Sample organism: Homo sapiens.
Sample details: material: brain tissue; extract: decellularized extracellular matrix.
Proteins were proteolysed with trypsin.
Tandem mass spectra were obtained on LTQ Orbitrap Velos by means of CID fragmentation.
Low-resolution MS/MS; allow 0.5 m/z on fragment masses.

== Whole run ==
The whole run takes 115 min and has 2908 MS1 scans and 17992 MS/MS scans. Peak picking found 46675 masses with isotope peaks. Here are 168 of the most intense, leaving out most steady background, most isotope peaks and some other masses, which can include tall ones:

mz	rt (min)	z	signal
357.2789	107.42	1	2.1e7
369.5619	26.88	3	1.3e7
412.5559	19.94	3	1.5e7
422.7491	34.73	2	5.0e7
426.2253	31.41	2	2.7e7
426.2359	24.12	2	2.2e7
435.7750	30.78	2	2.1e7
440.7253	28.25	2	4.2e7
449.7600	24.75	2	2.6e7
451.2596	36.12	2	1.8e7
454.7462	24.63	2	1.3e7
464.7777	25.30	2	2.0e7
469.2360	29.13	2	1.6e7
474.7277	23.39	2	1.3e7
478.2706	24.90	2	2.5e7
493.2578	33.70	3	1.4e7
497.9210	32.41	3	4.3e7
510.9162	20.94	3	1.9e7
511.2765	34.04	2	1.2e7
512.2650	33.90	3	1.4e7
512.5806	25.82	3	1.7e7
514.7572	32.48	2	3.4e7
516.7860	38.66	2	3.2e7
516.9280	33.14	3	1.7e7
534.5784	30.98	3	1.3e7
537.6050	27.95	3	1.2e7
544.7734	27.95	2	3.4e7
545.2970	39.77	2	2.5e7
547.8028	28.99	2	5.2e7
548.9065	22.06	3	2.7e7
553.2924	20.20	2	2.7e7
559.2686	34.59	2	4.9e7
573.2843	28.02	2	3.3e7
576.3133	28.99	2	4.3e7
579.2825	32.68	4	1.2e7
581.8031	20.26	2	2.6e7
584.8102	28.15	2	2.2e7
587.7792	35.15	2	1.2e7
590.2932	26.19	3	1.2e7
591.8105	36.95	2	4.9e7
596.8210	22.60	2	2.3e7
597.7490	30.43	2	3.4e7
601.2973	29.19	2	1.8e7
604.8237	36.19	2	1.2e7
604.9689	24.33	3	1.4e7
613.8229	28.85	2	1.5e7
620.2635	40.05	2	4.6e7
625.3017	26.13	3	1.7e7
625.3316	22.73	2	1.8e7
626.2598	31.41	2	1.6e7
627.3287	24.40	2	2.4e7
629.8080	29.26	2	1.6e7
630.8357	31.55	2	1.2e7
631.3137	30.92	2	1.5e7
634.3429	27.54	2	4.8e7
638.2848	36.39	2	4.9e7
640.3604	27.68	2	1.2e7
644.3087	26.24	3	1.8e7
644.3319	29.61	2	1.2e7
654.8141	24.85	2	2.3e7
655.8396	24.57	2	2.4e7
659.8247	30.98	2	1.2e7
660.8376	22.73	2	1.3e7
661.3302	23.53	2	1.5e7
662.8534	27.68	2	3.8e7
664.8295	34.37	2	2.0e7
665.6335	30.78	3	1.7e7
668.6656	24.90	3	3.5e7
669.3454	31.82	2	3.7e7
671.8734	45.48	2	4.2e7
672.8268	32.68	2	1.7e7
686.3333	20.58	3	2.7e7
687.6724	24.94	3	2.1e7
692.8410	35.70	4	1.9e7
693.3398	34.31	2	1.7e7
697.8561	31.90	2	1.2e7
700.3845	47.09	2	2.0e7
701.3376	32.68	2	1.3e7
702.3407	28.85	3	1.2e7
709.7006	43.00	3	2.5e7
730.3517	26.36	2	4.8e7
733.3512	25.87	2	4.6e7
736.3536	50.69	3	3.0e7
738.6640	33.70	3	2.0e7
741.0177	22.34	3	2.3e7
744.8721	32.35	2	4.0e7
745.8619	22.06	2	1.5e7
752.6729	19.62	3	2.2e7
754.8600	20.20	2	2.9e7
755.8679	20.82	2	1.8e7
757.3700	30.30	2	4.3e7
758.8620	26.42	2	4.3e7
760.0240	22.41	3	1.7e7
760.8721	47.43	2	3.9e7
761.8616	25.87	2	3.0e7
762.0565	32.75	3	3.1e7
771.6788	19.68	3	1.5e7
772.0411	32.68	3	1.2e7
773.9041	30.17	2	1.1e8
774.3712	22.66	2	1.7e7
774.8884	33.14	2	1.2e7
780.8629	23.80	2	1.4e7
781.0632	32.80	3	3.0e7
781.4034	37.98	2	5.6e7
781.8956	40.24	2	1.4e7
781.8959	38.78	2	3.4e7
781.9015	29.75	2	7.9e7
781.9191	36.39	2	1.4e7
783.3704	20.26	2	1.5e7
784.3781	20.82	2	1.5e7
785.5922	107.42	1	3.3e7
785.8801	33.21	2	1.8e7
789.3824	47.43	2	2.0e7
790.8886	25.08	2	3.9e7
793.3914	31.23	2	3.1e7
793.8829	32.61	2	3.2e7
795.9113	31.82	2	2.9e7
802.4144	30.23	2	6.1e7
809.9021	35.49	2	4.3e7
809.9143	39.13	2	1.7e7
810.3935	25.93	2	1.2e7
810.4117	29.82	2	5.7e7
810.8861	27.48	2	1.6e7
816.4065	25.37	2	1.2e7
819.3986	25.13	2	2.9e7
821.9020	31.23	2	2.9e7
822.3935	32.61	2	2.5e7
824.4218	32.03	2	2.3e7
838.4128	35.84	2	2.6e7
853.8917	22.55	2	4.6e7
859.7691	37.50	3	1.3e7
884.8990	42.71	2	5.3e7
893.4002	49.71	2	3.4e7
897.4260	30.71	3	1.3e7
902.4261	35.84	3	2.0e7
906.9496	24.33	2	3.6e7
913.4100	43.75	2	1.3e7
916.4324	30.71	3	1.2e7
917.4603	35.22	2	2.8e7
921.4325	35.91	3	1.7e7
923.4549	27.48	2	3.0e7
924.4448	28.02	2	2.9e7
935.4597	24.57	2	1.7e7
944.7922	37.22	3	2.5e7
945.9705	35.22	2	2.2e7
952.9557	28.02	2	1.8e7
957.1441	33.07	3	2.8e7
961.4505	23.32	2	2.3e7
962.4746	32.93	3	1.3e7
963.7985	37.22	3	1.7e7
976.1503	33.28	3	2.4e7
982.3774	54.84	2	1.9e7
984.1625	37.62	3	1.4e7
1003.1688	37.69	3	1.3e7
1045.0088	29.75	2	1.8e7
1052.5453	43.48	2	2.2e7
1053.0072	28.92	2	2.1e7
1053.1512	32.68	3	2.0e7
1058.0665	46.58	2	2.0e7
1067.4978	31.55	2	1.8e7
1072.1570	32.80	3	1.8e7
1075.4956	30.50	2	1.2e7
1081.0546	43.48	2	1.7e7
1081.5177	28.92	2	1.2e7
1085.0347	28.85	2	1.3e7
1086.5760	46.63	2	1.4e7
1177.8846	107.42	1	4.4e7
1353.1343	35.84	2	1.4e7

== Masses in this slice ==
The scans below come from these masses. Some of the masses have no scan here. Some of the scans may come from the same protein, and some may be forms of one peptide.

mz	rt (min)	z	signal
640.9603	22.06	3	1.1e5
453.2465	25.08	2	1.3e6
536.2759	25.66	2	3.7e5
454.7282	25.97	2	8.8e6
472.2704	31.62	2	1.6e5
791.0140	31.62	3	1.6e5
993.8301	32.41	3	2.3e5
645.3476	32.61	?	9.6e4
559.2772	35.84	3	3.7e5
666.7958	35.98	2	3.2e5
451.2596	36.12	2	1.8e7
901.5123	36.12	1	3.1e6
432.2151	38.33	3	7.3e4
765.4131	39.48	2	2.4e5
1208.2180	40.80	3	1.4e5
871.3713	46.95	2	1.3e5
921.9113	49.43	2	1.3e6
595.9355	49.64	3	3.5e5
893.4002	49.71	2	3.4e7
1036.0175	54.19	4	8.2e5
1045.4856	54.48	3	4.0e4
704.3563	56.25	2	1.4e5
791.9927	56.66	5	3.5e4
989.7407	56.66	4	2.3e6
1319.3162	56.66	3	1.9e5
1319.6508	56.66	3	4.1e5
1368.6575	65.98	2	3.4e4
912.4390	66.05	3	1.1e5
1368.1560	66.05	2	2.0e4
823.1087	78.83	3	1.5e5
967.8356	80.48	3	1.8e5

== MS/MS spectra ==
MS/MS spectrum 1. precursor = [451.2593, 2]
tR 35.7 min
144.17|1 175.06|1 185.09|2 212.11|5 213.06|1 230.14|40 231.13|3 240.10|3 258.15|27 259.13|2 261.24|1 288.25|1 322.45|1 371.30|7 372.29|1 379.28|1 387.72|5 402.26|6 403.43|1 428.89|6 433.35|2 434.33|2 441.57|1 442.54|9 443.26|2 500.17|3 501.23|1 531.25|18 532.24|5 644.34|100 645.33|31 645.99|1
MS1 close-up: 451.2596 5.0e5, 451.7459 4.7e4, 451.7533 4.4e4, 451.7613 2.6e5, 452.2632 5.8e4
Peak identities: 175.06 is y1, 230.14 is a2, 240.10 is b2-18, 258.15 is b2, 371.30 is b3, 372.29 is b3 iso1, 402.26 is y3, 403.43 is y3 iso1, 442.54 is prec-18(2+), 500.17 is b4, 501.23 is b4 iso1, 531.25 is y4, 532.24 is y4 iso1, 644.34 is y5, 645.33 is y5 iso1
Putative IDs:
1) [+57.0215]-SILENLR 85%

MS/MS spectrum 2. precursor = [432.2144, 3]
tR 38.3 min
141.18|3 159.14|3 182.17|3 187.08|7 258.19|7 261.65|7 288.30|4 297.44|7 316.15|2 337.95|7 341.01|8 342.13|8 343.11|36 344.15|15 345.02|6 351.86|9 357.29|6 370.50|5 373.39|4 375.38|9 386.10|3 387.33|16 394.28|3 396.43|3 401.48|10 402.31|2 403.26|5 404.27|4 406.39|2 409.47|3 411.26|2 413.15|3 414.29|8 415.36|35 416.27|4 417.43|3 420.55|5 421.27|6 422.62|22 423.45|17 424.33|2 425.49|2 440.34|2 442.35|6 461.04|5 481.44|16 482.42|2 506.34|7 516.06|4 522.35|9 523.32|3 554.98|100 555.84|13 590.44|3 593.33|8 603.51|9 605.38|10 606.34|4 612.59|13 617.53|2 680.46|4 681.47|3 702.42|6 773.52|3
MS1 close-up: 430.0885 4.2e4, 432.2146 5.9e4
Peak identities: 343.11 is b5-18(2+) or b5-17(2+), 351.86 is b5(2+), 375.38 is y3, 387.33 is b6(2+), 421.27 is y7(2+), 522.35 is y4, 523.32 is y4 iso1, 554.98 is b4, 555.84 is b4 iso1, 593.33 is y5, 702.42 is b5
Putative IDs:
1) RC[+57.0215]HTM[+15.9949]AFVTR 80%

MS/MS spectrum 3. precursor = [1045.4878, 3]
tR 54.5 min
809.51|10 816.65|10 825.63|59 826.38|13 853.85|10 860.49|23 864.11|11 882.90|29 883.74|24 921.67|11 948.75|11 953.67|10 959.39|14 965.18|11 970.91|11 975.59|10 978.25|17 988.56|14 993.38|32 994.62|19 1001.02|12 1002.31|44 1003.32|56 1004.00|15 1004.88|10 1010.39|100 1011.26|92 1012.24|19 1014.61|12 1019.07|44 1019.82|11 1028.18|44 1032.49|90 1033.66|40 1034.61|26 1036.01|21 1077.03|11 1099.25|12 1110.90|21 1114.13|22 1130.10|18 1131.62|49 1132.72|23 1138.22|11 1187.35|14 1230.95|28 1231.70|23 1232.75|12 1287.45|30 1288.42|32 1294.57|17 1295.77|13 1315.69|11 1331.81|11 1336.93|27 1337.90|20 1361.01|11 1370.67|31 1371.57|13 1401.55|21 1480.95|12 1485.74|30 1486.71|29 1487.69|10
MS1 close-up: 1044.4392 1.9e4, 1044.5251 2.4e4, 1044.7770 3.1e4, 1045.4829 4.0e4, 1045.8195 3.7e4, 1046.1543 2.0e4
Peak identities: 825.63 is y15(2+), 860.49 is y7, 864.11 is b15(2+), 882.90 is y16(2+), 975.59 is y8, 1002.31 is b17(2+), 1032.49 is y9, 1033.66 is y9 iso1, 1131.62 is y10, 1132.72 is y10 iso1, 1138.22 is b20(2+), 1187.35 is y21(2+), 1294.57 is y11, 1336.93 is y24(2+), 1370.67 is b11, 1371.57 is b11 iso1, 1480.95 is b26(2+), 1485.74 is b12, 1486.71 is b12 iso1
Putative IDs:
1) FWEVISDEH[+57.0215]GIDPSGNYVGDSDLQLER 45%
2) FWEVISDE[+57.0215]HGIDPSGNYVGDSDLQLER 15%
3) FWEVISD[+57.0215]EHGIDPSGNYVGDSDLQLER 15%
The doubt is over which residue is modified.

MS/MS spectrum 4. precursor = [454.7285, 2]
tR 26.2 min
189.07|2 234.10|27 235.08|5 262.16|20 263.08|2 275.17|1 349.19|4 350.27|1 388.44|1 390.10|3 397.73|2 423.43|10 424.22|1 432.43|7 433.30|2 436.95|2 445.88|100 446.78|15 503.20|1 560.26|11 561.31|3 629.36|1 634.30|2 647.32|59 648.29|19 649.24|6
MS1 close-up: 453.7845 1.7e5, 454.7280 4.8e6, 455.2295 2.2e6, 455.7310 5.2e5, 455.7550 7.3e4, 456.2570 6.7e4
Peak identities: 234.10 is a3, 262.16 is b3, 349.19 is b4, 350.27 is b4 iso1, 432.43 is y3, 433.30 is y3 iso1, 445.88 is prec-18(2+), 560.26 is y5, 561.31 is y5 iso1, 647.32 is y6, 648.29 is y6 iso1
Putative IDs:
1) SSSSGAREK 55%

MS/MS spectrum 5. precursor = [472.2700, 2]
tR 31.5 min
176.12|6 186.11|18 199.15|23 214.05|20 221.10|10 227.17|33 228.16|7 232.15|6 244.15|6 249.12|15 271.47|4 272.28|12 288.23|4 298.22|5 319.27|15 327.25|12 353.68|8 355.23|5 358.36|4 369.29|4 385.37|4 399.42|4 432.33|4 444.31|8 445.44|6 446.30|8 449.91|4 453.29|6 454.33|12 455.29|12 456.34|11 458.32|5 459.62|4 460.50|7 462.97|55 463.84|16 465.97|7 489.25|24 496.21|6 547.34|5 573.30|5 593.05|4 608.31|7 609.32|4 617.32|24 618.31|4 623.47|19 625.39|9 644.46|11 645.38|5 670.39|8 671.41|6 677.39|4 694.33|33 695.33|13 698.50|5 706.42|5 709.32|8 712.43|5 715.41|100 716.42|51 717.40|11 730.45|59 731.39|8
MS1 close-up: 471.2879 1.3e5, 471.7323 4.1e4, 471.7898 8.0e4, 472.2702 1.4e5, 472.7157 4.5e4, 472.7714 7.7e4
Peak identities: 186.11 is a2, 214.05 is b2, 232.15 is y2, 319.27 is y3, 327.25 is b3, 432.33 is y4, 462.97 is prec-18(2+), 489.25 is y5, 608.31 is b6-17, 617.32 is y6, 618.31 is y6 iso1, 625.39 is b6, 694.33 is b7-18, 695.33 is b7-18 iso1, 730.45 is y7, 731.39 is y7 iso1
Putative IDs:
1) [+57.0215]-GVLQGLSGR 70%

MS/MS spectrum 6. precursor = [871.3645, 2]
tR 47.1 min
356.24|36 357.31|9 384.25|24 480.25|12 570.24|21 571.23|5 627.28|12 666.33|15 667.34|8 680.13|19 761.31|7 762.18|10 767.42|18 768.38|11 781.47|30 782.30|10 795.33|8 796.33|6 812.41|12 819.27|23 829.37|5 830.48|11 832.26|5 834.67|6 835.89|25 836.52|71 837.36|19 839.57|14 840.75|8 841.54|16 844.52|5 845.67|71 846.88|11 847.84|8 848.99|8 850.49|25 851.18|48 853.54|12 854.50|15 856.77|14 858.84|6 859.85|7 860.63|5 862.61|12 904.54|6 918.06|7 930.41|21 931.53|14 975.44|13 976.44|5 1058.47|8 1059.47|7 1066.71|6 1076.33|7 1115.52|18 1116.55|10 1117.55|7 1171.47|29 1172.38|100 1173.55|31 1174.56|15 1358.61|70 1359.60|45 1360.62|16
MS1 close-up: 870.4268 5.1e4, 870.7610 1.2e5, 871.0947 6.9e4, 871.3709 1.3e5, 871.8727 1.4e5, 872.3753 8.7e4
Peak identities: 356.24 is a2, 384.25 is b2 or y6(2+), 480.25 is y4, 570.24 is b3, 571.23 is b3 iso1, 627.28 is b4, 666.33 is y5 or b5-18, 761.31 is y12(2+), 767.42 is y6, 768.38 is y6 iso1, 795.33 is b6-17, 812.41 is b6, 862.61 is prec-18(2+), 930.41 is y7, 931.53 is y7 iso1, 975.44 is b7, 976.44 is b7 iso1, 1058.47 is y8 or b8-18, 1076.33 is b8, 1115.52 is y9, 1116.55 is y9 iso1, 1172.38 is y10, 1173.55 is y10 iso1, 1358.61 is y11, 1359.60 is y11 iso1
Putative IDs:
1) [+57.0215]-YYWGGQYTWDM[+15.9949]AK 85%

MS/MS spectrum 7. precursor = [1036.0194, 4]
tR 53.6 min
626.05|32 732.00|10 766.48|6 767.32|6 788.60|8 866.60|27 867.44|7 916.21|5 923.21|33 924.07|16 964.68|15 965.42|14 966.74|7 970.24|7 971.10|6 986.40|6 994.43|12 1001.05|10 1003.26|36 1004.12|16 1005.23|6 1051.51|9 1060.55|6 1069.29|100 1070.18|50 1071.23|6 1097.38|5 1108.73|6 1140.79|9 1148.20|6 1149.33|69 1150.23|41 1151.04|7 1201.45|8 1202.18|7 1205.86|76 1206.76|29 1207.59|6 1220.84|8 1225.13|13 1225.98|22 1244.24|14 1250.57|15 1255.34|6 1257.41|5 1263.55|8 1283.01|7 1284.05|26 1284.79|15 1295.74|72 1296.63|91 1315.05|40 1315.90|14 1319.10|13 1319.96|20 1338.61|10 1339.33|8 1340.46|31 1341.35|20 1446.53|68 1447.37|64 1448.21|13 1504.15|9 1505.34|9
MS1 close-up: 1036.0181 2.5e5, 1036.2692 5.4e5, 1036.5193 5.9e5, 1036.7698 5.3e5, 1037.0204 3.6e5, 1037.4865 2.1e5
Peak identities: 626.05 is b12(2+), 732.00 is b14(2+), 766.48 is y19(3+), 788.60 is b15(2+), 866.60 is b17(2+), 923.21 is b18(2+), 964.68 is y25(3+), 970.24 is y16(2+), 994.43 is b19-17(2+) or b19-18(2+), 1003.26 is b19(2+), 1051.51 is b20(2+), 1069.29 is y18(2+), 1149.33 is y19(2+), 1205.86 is y20(2+), 1244.24 is y33(3+), 1250.57 is b12, 1255.34 is y21(2+), 1284.05 is y22(2+), 1315.05 is y35(3+), 1338.61 is y36(3+), 1340.46 is y23(2+), 1446.53 is y25(2+), 1504.15 is y26(2+)
Putative IDs:
1) KAPDAGGC[+57.0215]LH[+57.0215]ADPDLGVLC[+57.0215]PTGC[+57.0215]QLQEALLQQERPIR 15%
2) [+57.0215]-KAPDAGGC[+57.0215]LHADPDLGVLC[+57.0215]PTGC[+57.0215]QLQEALLQQERPIR 5%
The doubt is over which residue is modified.

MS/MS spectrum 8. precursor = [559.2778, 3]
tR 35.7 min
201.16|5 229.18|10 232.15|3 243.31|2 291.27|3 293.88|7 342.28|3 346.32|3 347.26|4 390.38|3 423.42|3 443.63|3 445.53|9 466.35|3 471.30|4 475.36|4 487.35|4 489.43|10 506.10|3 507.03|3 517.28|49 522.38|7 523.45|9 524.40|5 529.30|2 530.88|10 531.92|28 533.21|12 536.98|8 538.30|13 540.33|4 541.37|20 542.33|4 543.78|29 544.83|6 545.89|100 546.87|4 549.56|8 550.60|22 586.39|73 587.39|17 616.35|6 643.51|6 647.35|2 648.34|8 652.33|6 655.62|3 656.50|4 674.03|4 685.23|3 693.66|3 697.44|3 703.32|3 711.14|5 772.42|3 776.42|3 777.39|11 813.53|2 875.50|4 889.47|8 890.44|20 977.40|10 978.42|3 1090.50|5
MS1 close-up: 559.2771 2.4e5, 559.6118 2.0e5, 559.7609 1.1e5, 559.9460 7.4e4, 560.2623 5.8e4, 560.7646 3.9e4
Peak identities: 291.27 is y3, 390.38 is y4, 471.30 is y5-18, 487.35 is y9(2+), 489.43 is y5 or b8(2+), 517.28 is b4, 530.88 is y10(2+), 545.89 is b9(2+), 586.39 is y6, 587.39 is y6 iso1, 616.35 is b5, 703.32 is b6, 711.14 is y13(2+), 813.53 is y8, 977.40 is b8, 978.42 is b8 iso1, 1090.50 is b9
Putative IDs:
1) [+57.0215]-TPC[+57.0215]TVSC[+57.0215]NIPVVSGK 75%

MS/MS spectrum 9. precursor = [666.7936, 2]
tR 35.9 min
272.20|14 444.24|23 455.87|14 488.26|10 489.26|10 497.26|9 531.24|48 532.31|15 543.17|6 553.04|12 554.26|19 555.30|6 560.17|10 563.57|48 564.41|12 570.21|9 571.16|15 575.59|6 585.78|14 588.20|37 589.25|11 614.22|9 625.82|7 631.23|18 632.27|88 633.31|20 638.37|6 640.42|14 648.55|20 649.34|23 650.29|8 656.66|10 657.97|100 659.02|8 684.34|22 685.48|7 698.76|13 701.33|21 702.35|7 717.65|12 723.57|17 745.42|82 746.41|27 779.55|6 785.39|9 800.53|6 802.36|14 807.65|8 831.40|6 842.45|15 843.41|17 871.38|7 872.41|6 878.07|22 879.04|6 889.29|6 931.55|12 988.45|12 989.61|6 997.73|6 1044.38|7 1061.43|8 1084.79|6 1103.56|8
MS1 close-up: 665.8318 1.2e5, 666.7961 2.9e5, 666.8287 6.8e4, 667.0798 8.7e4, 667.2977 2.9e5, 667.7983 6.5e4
Peak identities: 272.20 is y2, 444.24 is y3, 531.24 is y4, 532.31 is y4 iso1, 570.21 is b5-18, 571.16 is b5-17, 588.20 is b5, 589.25 is b5 iso1, 632.27 is y5, 633.31 is y5 iso1, 657.97 is prec-18(2+), 684.34 is b6-17, 685.48 is b6-17 iso1, 701.33 is b6, 702.35 is b6 iso1, 745.42 is y6, 746.41 is y6 iso1, 785.39 is b7-17, 802.36 is b7, 871.38 is b8-18, 889.29 is b8, 931.55 is y7, 988.45 is y8, 989.61 is y8 iso1, 1044.38 is b9-17, 1061.43 is b9, 1103.56 is y9
Putative IDs:
1) DNDGWLTSD[+57.0215]PR 90%

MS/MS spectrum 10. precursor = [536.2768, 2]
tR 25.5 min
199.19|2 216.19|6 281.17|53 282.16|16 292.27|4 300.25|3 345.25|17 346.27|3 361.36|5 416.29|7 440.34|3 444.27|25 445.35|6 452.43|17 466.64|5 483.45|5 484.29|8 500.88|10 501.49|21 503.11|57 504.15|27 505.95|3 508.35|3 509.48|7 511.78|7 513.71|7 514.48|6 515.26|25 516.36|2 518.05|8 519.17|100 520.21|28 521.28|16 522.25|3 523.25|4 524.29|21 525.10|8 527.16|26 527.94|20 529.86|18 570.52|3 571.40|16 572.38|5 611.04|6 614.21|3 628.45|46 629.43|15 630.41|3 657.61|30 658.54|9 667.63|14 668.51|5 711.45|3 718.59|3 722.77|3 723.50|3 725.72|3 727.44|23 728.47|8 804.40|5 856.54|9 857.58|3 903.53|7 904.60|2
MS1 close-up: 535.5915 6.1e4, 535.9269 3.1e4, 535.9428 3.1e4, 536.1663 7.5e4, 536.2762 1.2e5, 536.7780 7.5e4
Peak identities: 216.19 is b2, 345.25 is b3, 361.36 is y3, 416.29 is a4, 444.27 is b4, 445.35 is b4 iso1, 527.16 is prec-18(2+), 571.40 is y5, 572.38 is y5 iso1, 628.45 is y6, 629.43 is y6 iso1, 711.45 is b7, 727.44 is y7, 728.47 is y7 iso1, 856.54 is y8, 857.58 is y8 iso1
Putative IDs:
1) [+57.0215]-TGEVGPLGER 70%

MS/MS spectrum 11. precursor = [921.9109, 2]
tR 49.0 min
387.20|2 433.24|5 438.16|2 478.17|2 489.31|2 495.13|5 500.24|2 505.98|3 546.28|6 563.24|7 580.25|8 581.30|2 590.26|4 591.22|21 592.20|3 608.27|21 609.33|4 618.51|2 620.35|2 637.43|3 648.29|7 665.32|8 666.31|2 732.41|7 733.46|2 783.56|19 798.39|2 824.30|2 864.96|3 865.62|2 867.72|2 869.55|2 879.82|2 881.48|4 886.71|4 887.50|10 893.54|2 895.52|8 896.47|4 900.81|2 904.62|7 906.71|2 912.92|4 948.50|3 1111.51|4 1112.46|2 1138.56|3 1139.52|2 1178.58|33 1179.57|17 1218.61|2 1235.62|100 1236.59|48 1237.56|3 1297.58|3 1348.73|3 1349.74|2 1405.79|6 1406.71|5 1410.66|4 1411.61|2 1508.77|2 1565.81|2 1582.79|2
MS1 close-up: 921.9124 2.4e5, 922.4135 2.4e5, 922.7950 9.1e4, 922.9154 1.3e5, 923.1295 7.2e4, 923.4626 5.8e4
Peak identities: 433.24 is y4, 438.16 is b3, 478.17 is b4-17, 495.13 is b4, 546.28 is y5, 580.25 is a5, 590.26 is b5-18, 591.22 is b5-17, 592.20 is b5-17 iso1, 608.27 is b5, 609.33 is b5 iso1, 732.41 is y6, 733.46 is y6 iso1, 783.56 is y13(2+), 864.96 is y14(2+), 895.52 is y7, 896.47 is y7 iso1, 912.92 is prec-18(2+), 948.50 is b8, 1111.51 is b9, 1112.46 is b9 iso1, 1138.56 is y9, 1139.52 is y9 iso1, 1218.61 is y10-17, 1235.62 is y10, 1236.59 is y10 iso1, 1297.58 is b10, 1348.73 is y11, 1349.74 is y11 iso1, 1405.79 is y12, 1406.71 is y12 iso1, 1410.66 is b11, 1411.61 is b11 iso1, 1565.81 is y13
Putative IDs:
1) NYC[+57.0215]GLPGE[+57.0215]YWLGNDK 75%

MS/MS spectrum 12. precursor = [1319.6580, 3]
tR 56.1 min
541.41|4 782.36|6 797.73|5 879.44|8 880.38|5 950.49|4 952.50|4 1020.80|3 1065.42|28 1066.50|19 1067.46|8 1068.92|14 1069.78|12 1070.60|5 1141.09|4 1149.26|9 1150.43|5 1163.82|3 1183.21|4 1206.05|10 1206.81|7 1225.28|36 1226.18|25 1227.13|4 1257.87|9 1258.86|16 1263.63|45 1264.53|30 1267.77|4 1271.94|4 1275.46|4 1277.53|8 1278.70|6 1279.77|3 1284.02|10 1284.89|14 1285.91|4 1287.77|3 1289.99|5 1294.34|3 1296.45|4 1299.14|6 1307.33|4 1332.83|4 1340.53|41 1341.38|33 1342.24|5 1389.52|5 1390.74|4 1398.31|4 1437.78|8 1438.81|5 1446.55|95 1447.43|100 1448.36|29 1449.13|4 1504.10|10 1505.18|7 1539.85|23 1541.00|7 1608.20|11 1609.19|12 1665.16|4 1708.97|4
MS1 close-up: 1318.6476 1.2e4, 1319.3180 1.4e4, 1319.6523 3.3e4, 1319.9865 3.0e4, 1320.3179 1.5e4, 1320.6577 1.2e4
Peak identities: 541.41 is y4, 782.36 is y6-17, 879.44 is b9, 880.38 is b9 iso1, 950.49 is b10, 1065.42 is b11, 1066.50 is b11 iso1, 1149.26 is y19(2+), 1206.05 is y20(2+), 1225.28 is y33(3+), 1263.63 is y34(3+), 1277.53 is b13, 1278.70 is b13 iso1, 1284.02 is y22(2+), 1340.53 is y23(2+), 1398.31 is y24(2+), 1446.55 is y25(2+), 1504.10 is y26(2+), 1539.85 is y27(2+), 1608.20 is y28(2+), 1665.16 is y29(2+), 1708.97 is b32(2+)
Putative IDs:
1) APDAGGC[+57.0215]LHADPDLGVLC[+57.0215]PTGC[+57.0215]QLQEALLQQ[+0.9840]ERPIR 25%
2) APDAGGC[+57.0215]LHADPDLGVLC[+57.0215]PTGC[+57.0215]QLQEALLQ[+0.9840]QERPIR 20%
3) APDAGGC[+57.0215]LHADPDLGVLC[+57.0215]PTGC[+57.0215]Q[+0.9840]LQEALLQQERPIR 20%
4) APDAGGC[+57.0215]LHADPDLGVLC[+57.0215]PTGC[+57.0215]QLQ[+0.9840]EALLQQERPIR 20%
The doubt is over which residue is modified.

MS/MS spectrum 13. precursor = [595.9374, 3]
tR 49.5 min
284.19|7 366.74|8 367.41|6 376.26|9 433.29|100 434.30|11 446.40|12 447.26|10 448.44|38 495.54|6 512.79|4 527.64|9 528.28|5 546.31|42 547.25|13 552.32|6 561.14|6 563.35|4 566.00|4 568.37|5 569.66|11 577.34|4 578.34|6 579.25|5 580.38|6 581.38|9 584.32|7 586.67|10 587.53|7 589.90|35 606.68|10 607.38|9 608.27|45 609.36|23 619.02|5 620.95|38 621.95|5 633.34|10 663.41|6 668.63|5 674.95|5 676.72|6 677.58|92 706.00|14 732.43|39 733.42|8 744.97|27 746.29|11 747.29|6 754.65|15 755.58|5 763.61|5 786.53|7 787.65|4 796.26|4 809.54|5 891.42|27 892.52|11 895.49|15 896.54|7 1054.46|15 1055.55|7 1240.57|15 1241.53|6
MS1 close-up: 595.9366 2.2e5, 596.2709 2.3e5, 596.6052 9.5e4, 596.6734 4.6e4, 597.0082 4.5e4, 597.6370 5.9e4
Peak identities: 366.74 is y6(2+), 376.26 is y3, 433.29 is y4, 434.30 is y4 iso1, 446.40 is b8(2+), 448.44 is y7(2+), 512.79 is y8(2+), 527.64 is b9(2+), 546.31 is y5, 547.25 is y5 iso1, 589.90 is y10(2+), 608.27 is b5, 609.36 is b5 iso1, 620.95 is b10(2+), 674.95 is y12(2+), 677.58 is b11(2+), 706.00 is b12(2+), 732.43 is y6, 733.42 is y6 iso1, 891.42 is b8, 892.52 is b8 iso1, 895.49 is y7, 896.54 is y7 iso1, 1054.46 is b9, 1055.55 is b9 iso1, 1240.57 is b10, 1241.53 is b10 iso1
Putative IDs:
1) NYC[+57.0215]GLPGEYWLGNDK 99%

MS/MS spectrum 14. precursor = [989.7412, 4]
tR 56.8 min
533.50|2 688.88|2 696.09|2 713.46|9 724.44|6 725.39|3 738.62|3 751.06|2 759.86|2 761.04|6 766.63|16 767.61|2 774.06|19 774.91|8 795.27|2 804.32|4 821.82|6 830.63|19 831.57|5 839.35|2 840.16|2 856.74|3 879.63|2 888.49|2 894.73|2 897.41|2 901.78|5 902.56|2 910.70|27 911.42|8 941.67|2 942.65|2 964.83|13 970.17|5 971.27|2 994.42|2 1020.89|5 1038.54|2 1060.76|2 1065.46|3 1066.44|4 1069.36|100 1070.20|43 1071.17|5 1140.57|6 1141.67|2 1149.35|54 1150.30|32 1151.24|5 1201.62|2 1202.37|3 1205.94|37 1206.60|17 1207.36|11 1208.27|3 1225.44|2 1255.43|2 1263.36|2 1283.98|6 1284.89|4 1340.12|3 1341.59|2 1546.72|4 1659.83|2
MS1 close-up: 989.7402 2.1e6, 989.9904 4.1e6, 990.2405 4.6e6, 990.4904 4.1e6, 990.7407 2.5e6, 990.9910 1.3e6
Peak identities: 713.46 is y18(3+), 766.63 is y19(3+), 774.06 is b16(2+), 830.63 is b17(2+), 910.70 is b18(2+), 964.83 is y25(3+), 970.17 is y16(2+), 1065.46 is b11, 1069.36 is y18(2+), 1149.35 is y19(2+), 1205.94 is y20(2+), 1206.60 is y10-17, 1283.98 is y22(2+), 1340.12 is y23(2+), 1546.72 is b16, 1659.83 is b17
Putative IDs:
1) APDAGGC[+57.0215]LHADPDLGVLC[+57.0215]PTGC[+57.0215]QLQEALLQQERPIR 90%

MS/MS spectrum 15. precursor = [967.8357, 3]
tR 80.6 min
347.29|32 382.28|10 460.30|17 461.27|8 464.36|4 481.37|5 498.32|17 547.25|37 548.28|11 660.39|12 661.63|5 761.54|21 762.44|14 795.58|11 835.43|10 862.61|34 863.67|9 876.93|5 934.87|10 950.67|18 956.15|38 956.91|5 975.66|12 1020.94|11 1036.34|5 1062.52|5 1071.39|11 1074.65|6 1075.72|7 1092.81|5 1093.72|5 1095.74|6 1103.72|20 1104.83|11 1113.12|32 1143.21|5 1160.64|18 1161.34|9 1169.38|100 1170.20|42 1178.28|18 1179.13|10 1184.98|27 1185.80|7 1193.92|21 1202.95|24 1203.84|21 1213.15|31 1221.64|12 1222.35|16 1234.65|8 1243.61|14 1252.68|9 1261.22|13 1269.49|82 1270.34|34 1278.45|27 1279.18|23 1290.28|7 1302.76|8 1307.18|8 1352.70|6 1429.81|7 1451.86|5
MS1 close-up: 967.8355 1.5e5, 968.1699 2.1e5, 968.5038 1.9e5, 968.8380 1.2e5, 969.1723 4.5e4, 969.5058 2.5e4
Peak identities: 347.29 is y3, 382.28 is b3-17, 460.30 is y4, 481.37 is b4-17, 498.32 is b4, 547.25 is y5, 548.28 is y5 iso1, 660.39 is y6, 761.54 is y7, 795.58 is b7, 862.61 is y8, 863.67 is y8 iso1, 876.93 is y16(2+), 975.66 is y9, 1020.94 is b19(2+), 1071.39 is b20(2+), 1074.65 is y10, 1075.72 is b10-17, 1092.81 is b10, 1103.72 is y21(2+), 1169.38 is b22-18(2+), 1178.28 is b22(2+), 1193.92 is y23-18(2+), 1202.95 is y23(2+), 1221.64 is b23(2+), 1269.49 is b24-18(2+), 1278.45 is b24(2+), 1307.18 is b25(2+), 1451.86 is y13
Putative IDs:
1) [+57.0215]-QNVVPTVLALGSDVDM[+15.9949]DVLTTLSLGDR 55%

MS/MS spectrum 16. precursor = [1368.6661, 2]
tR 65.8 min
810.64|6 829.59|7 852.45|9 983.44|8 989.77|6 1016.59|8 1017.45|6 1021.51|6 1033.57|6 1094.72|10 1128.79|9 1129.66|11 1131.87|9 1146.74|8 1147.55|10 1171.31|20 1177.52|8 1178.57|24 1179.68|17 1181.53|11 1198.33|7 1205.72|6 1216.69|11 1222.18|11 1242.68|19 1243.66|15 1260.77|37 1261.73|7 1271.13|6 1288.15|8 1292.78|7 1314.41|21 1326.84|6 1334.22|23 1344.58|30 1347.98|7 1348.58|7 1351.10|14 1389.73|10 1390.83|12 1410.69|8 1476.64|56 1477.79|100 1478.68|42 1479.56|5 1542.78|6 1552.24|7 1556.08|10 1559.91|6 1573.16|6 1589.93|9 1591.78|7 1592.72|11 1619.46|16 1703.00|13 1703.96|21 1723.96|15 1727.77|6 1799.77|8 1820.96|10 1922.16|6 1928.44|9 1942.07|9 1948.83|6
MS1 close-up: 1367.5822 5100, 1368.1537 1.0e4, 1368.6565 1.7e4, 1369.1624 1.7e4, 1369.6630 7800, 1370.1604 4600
Peak identities: 810.64 is y6, 1016.59 is b9-18, 1129.66 is b10-18, 1147.55 is b10, 1171.31 is y21-18(2+), 1177.52 is y10, 1242.68 is b11-18, 1260.77 is b11, 1261.73 is b11 iso1, 1292.78 is y11, 1389.73 is y12, 1476.64 is y13, 1542.78 is b14-17, 1559.91 is b14, 1589.93 is y14, 1703.00 is y15
Putative IDs:
1) TFEGDIQ[+0.9840]ELLISPDPQAAFQAC[+57.0215]ER 80%

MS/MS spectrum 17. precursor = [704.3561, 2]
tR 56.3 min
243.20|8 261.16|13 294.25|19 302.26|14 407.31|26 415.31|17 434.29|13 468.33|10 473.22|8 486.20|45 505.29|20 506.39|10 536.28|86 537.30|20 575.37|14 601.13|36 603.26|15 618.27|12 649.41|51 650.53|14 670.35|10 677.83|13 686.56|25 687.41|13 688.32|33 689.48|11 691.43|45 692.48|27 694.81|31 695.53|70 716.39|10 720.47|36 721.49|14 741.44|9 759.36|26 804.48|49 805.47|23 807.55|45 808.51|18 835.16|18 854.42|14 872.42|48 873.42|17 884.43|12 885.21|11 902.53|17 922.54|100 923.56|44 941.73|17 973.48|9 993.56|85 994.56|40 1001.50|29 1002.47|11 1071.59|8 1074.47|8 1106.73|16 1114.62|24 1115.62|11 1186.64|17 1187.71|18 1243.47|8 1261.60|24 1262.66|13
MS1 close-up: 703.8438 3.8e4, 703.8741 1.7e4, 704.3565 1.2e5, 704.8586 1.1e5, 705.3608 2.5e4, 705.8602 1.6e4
Peak identities: 294.25 is y2, 302.26 is b3, 407.31 is y3, 415.31 is b4, 468.33 is b5-18, 486.20 is b5, 536.28 is y4, 537.30 is y4 iso1, 601.13 is b6, 649.41 is y5, 650.53 is y5 iso1, 670.35 is b7-18, 688.32 is b7, 689.48 is b7 iso1, 695.53 is prec-18(2+), 720.47 is y6, 721.49 is y6 iso1, 759.36 is b8, 807.55 is y7, 808.51 is y7 iso1, 854.42 is b9-18, 872.42 is b9, 873.42 is b9 iso1, 922.54 is y8, 923.56 is y8 iso1, 973.48 is a10, 993.56 is y9, 994.56 is y9 iso1, 1001.50 is b10, 1002.47 is b10 iso1, 1106.73 is y10, 1114.62 is b11, 1115.62 is b11 iso1, 1261.60 is b12, 1262.66 is b12 iso1
Putative IDs:
1) GDELADSALEIFK 99%

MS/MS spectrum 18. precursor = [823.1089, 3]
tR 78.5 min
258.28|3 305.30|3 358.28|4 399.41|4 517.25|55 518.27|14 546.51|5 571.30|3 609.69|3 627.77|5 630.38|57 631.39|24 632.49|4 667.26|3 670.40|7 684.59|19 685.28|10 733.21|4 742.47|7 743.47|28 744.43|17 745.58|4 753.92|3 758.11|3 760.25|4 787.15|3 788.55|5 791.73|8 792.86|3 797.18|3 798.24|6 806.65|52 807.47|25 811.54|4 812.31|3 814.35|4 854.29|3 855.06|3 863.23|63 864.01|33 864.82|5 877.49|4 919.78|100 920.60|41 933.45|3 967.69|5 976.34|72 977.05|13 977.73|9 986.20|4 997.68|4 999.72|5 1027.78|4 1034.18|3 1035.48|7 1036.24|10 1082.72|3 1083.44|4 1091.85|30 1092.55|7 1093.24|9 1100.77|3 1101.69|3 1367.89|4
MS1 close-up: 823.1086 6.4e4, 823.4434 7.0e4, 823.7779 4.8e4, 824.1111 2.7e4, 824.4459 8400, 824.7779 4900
Peak identities: 258.28 is a2, 305.30 is y3, 399.41 is b3, 517.25 is y5, 518.27 is y5 iso1, 546.51 is b10(2+), 571.30 is b5, 630.38 is y6, 631.39 is y6 iso1, 684.59 is b12(2+), 685.28 is b6, 742.47 is b7, 743.47 is y7, 744.43 is y7 iso1, 806.65 is b14(2+), 863.23 is b15(2+), 919.78 is b16(2+), 976.34 is b17(2+), 999.72 is y18(2+), 1091.85 is y20(2+), 1100.77 is y10, 1367.89 is b12
Putative IDs:
1) [+57.0215]-DILATNGVIHYIDELLIPDSAK 60%
2) DILATNGVIH[+57.0215]YIDELLIPDSAK 5%
The doubt is over which residue is modified.

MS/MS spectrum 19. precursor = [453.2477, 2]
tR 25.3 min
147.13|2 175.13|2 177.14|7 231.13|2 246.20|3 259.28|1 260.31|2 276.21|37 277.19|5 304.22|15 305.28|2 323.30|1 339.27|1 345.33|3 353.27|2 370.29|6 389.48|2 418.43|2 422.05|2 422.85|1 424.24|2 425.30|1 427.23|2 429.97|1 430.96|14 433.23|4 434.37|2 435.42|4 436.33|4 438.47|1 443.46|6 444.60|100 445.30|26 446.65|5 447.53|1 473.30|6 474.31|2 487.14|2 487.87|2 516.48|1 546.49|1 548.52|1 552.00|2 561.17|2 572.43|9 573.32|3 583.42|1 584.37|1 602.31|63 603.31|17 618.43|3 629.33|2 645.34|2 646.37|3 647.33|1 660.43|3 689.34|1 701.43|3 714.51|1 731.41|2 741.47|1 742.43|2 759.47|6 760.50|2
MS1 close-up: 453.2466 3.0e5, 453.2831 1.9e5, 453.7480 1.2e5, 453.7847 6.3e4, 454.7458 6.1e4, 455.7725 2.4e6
Peak identities: 177.14 is a1, 246.20 is y2, 276.21 is a2, 304.22 is b2, 345.33 is y3, 433.23 is b3, 444.60 is prec-18(2+), 473.30 is y4, 474.31 is y4 iso1, 602.31 is y5, 603.31 is y5 iso1, 660.43 is b5, 701.43 is y6
Putative IDs:
1) [+57.0215]-FVEQVAR 85%

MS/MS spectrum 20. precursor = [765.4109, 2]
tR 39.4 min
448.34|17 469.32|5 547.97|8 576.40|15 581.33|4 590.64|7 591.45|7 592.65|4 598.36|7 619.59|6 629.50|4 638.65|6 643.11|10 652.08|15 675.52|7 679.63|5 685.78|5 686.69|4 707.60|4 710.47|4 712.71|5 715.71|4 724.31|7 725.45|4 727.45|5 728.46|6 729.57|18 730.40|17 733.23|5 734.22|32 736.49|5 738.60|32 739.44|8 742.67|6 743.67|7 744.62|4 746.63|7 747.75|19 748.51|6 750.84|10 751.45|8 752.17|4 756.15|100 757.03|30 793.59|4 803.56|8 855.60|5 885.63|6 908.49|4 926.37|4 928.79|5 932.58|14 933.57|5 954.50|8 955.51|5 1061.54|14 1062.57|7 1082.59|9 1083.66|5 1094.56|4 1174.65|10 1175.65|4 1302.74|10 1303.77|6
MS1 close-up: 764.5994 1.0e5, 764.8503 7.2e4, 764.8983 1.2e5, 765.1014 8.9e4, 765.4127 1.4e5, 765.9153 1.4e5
Peak identities: 448.34 is y4, 469.32 is b4, 576.40 is y5, 581.33 is b5-17, 598.36 is b5, 643.11 is y11-18(2+), 652.08 is y11(2+), 675.52 is y6, 710.47 is b6-17, 727.45 is b6, 756.15 is prec-18(2+), 803.56 is y7, 855.60 is b7, 932.58 is y8, 933.57 is y8 iso1, 954.50 is b8, 955.51 is b8 iso1, 1061.54 is y9, 1062.57 is y9 iso1, 1082.59 is b9, 1083.66 is b9 iso1, 1174.65 is y10, 1175.65 is y10 iso1, 1302.74 is y11, 1303.77 is y11 iso1
Putative IDs:
1) VQQLEEQVQSLTK 99%

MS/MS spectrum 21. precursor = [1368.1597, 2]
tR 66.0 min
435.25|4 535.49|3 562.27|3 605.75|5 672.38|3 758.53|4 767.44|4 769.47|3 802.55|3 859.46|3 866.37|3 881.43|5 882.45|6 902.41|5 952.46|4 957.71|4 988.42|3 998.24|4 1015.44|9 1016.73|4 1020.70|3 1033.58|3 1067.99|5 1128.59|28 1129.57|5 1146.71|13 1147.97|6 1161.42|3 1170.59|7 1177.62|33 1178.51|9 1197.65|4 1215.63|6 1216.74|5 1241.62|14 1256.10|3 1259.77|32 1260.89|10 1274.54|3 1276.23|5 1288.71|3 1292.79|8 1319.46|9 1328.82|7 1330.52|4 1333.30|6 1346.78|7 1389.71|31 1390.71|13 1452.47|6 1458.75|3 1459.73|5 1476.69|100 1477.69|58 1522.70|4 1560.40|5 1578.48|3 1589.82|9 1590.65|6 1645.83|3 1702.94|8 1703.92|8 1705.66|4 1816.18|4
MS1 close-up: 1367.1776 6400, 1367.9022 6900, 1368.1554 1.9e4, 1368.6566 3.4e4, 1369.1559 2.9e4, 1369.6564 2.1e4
Peak identities: 435.25 is b4, 881.43 is y7, 902.41 is b8-18, 952.46 is y8, 1015.44 is b9-18, 1033.58 is b9, 1128.59 is b10-18, 1146.71 is b10, 1177.62 is y10, 1178.51 is y10 iso1, 1241.62 is b11-18, 1259.77 is b11, 1260.89 is b11 iso1, 1292.79 is y11, 1328.82 is b12-18, 1346.78 is b12, 1389.71 is y12, 1390.71 is y12 iso1, 1458.75 is y13-18, 1459.73 is y13-17, 1476.69 is y13, 1477.69 is y13 iso1, 1589.82 is y14, 1590.65 is y14 iso1, 1702.94 is y15, 1703.92 is y15 iso1
Putative IDs:
1) TFEGDIQELLISPDPQAAFQAC[+57.0215]ER 90%

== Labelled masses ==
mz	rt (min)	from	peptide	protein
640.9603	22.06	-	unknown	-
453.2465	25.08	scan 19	[+57.0215]-FVEQVAR	COL6A2
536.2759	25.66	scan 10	[+57.0215]-TGEVGPLGER (uncertain)	COL5A3, if the peptide is right
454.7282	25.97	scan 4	SSSSGAREK (uncertain)	-
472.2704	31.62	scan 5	[+57.0215]-GVLQGLSGR (uncertain)	EMILIN1, if the peptide is right
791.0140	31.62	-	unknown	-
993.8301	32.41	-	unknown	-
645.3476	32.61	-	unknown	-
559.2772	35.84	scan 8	[+57.0215]-TPC[+57.0215]TVSC[+57.0215]NIPVVSGK (uncertain)	FGB, if the peptide is right
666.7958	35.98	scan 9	DNDGWLTSD[+57.0215]PR	FGB
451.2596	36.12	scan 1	[+57.0215]-SILENLR	FGB
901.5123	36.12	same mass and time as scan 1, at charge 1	[+57.0215]-SILENLR	FGB
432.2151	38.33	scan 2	RC[+57.0215]HTM[+15.9949]AFVTR (uncertain)	HADH, if the peptide is right
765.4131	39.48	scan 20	VQQLEEQVQSLTK	EMILIN1
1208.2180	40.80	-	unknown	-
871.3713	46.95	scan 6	[+57.0215]-YYWGGQYTWDM[+15.9949]AK	FGB
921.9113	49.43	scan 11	NYC[+57.0215]GLPGE[+57.0215]YWLGNDK (uncertain)	FGB, if the peptide is right
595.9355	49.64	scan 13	NYC[+57.0215]GLPGEYWLGNDK	FGB
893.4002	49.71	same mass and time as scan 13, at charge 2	NYC[+57.0215]GLPGEYWLGNDK	FGB
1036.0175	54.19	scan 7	KAPDAGGC[+57.0215]LH[+57.0215]ADPDLGVLC[+57.0215]PTGC[+57.0215]QLQEALLQQERPIR (only a guess)	FGB, if the peptide is right
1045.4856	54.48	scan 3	FWEVISDEH[+57.0215]GIDPSGNYVGDSDLQLER (only a guess)	TUBB3, if the peptide is right
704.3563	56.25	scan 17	GDELADSALEIFK	TGFBI
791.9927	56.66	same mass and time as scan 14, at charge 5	APDAGGC[+57.0215]LHADPDLGVLC[+57.0215]PTGC[+57.0215]QLQEALLQQERPIR	FGB
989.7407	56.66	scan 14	APDAGGC[+57.0215]LHADPDLGVLC[+57.0215]PTGC[+57.0215]QLQEALLQQERPIR	FGB
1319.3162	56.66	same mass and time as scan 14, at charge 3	APDAGGC[+57.0215]LHADPDLGVLC[+57.0215]PTGC[+57.0215]QLQEALLQQERPIR	FGB
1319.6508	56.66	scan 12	APDAGGC[+57.0215]LHADPDLGVLC[+57.0215]PTGC[+57.0215]QLQEALLQQ[+0.9840]ERPIR (site uncertain)	FGB
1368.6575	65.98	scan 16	TFEGDIQ[+0.9840]ELLISPDPQAAFQAC[+57.0215]ER (uncertain)	COL5A3, if the peptide is right
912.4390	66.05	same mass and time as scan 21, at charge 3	TFEGDIQELLISPDPQAAFQAC[+57.0215]ER	COL5A3
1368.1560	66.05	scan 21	TFEGDIQELLISPDPQAAFQAC[+57.0215]ER	COL5A3
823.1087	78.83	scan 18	[+57.0215]-DILATNGVIHYIDELLIPDSAK (uncertain)	TGFBI, if the peptide is right
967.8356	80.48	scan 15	[+57.0215]-QNVVPTVLALGSDVDM[+15.9949]DVLTTLSLGDR (uncertain)	COL6A2, if the peptide is right

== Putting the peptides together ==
- Scans 1, 6, 9, 12, 13 and 14: 5 peptides of Fibrinogen beta chain (FGB, P02675). These scans cover residues 89-124, 200-206, 314-328, 411-421 and 446-458 of its 491 residues. Scans 7, 8 and 11 may belong here too.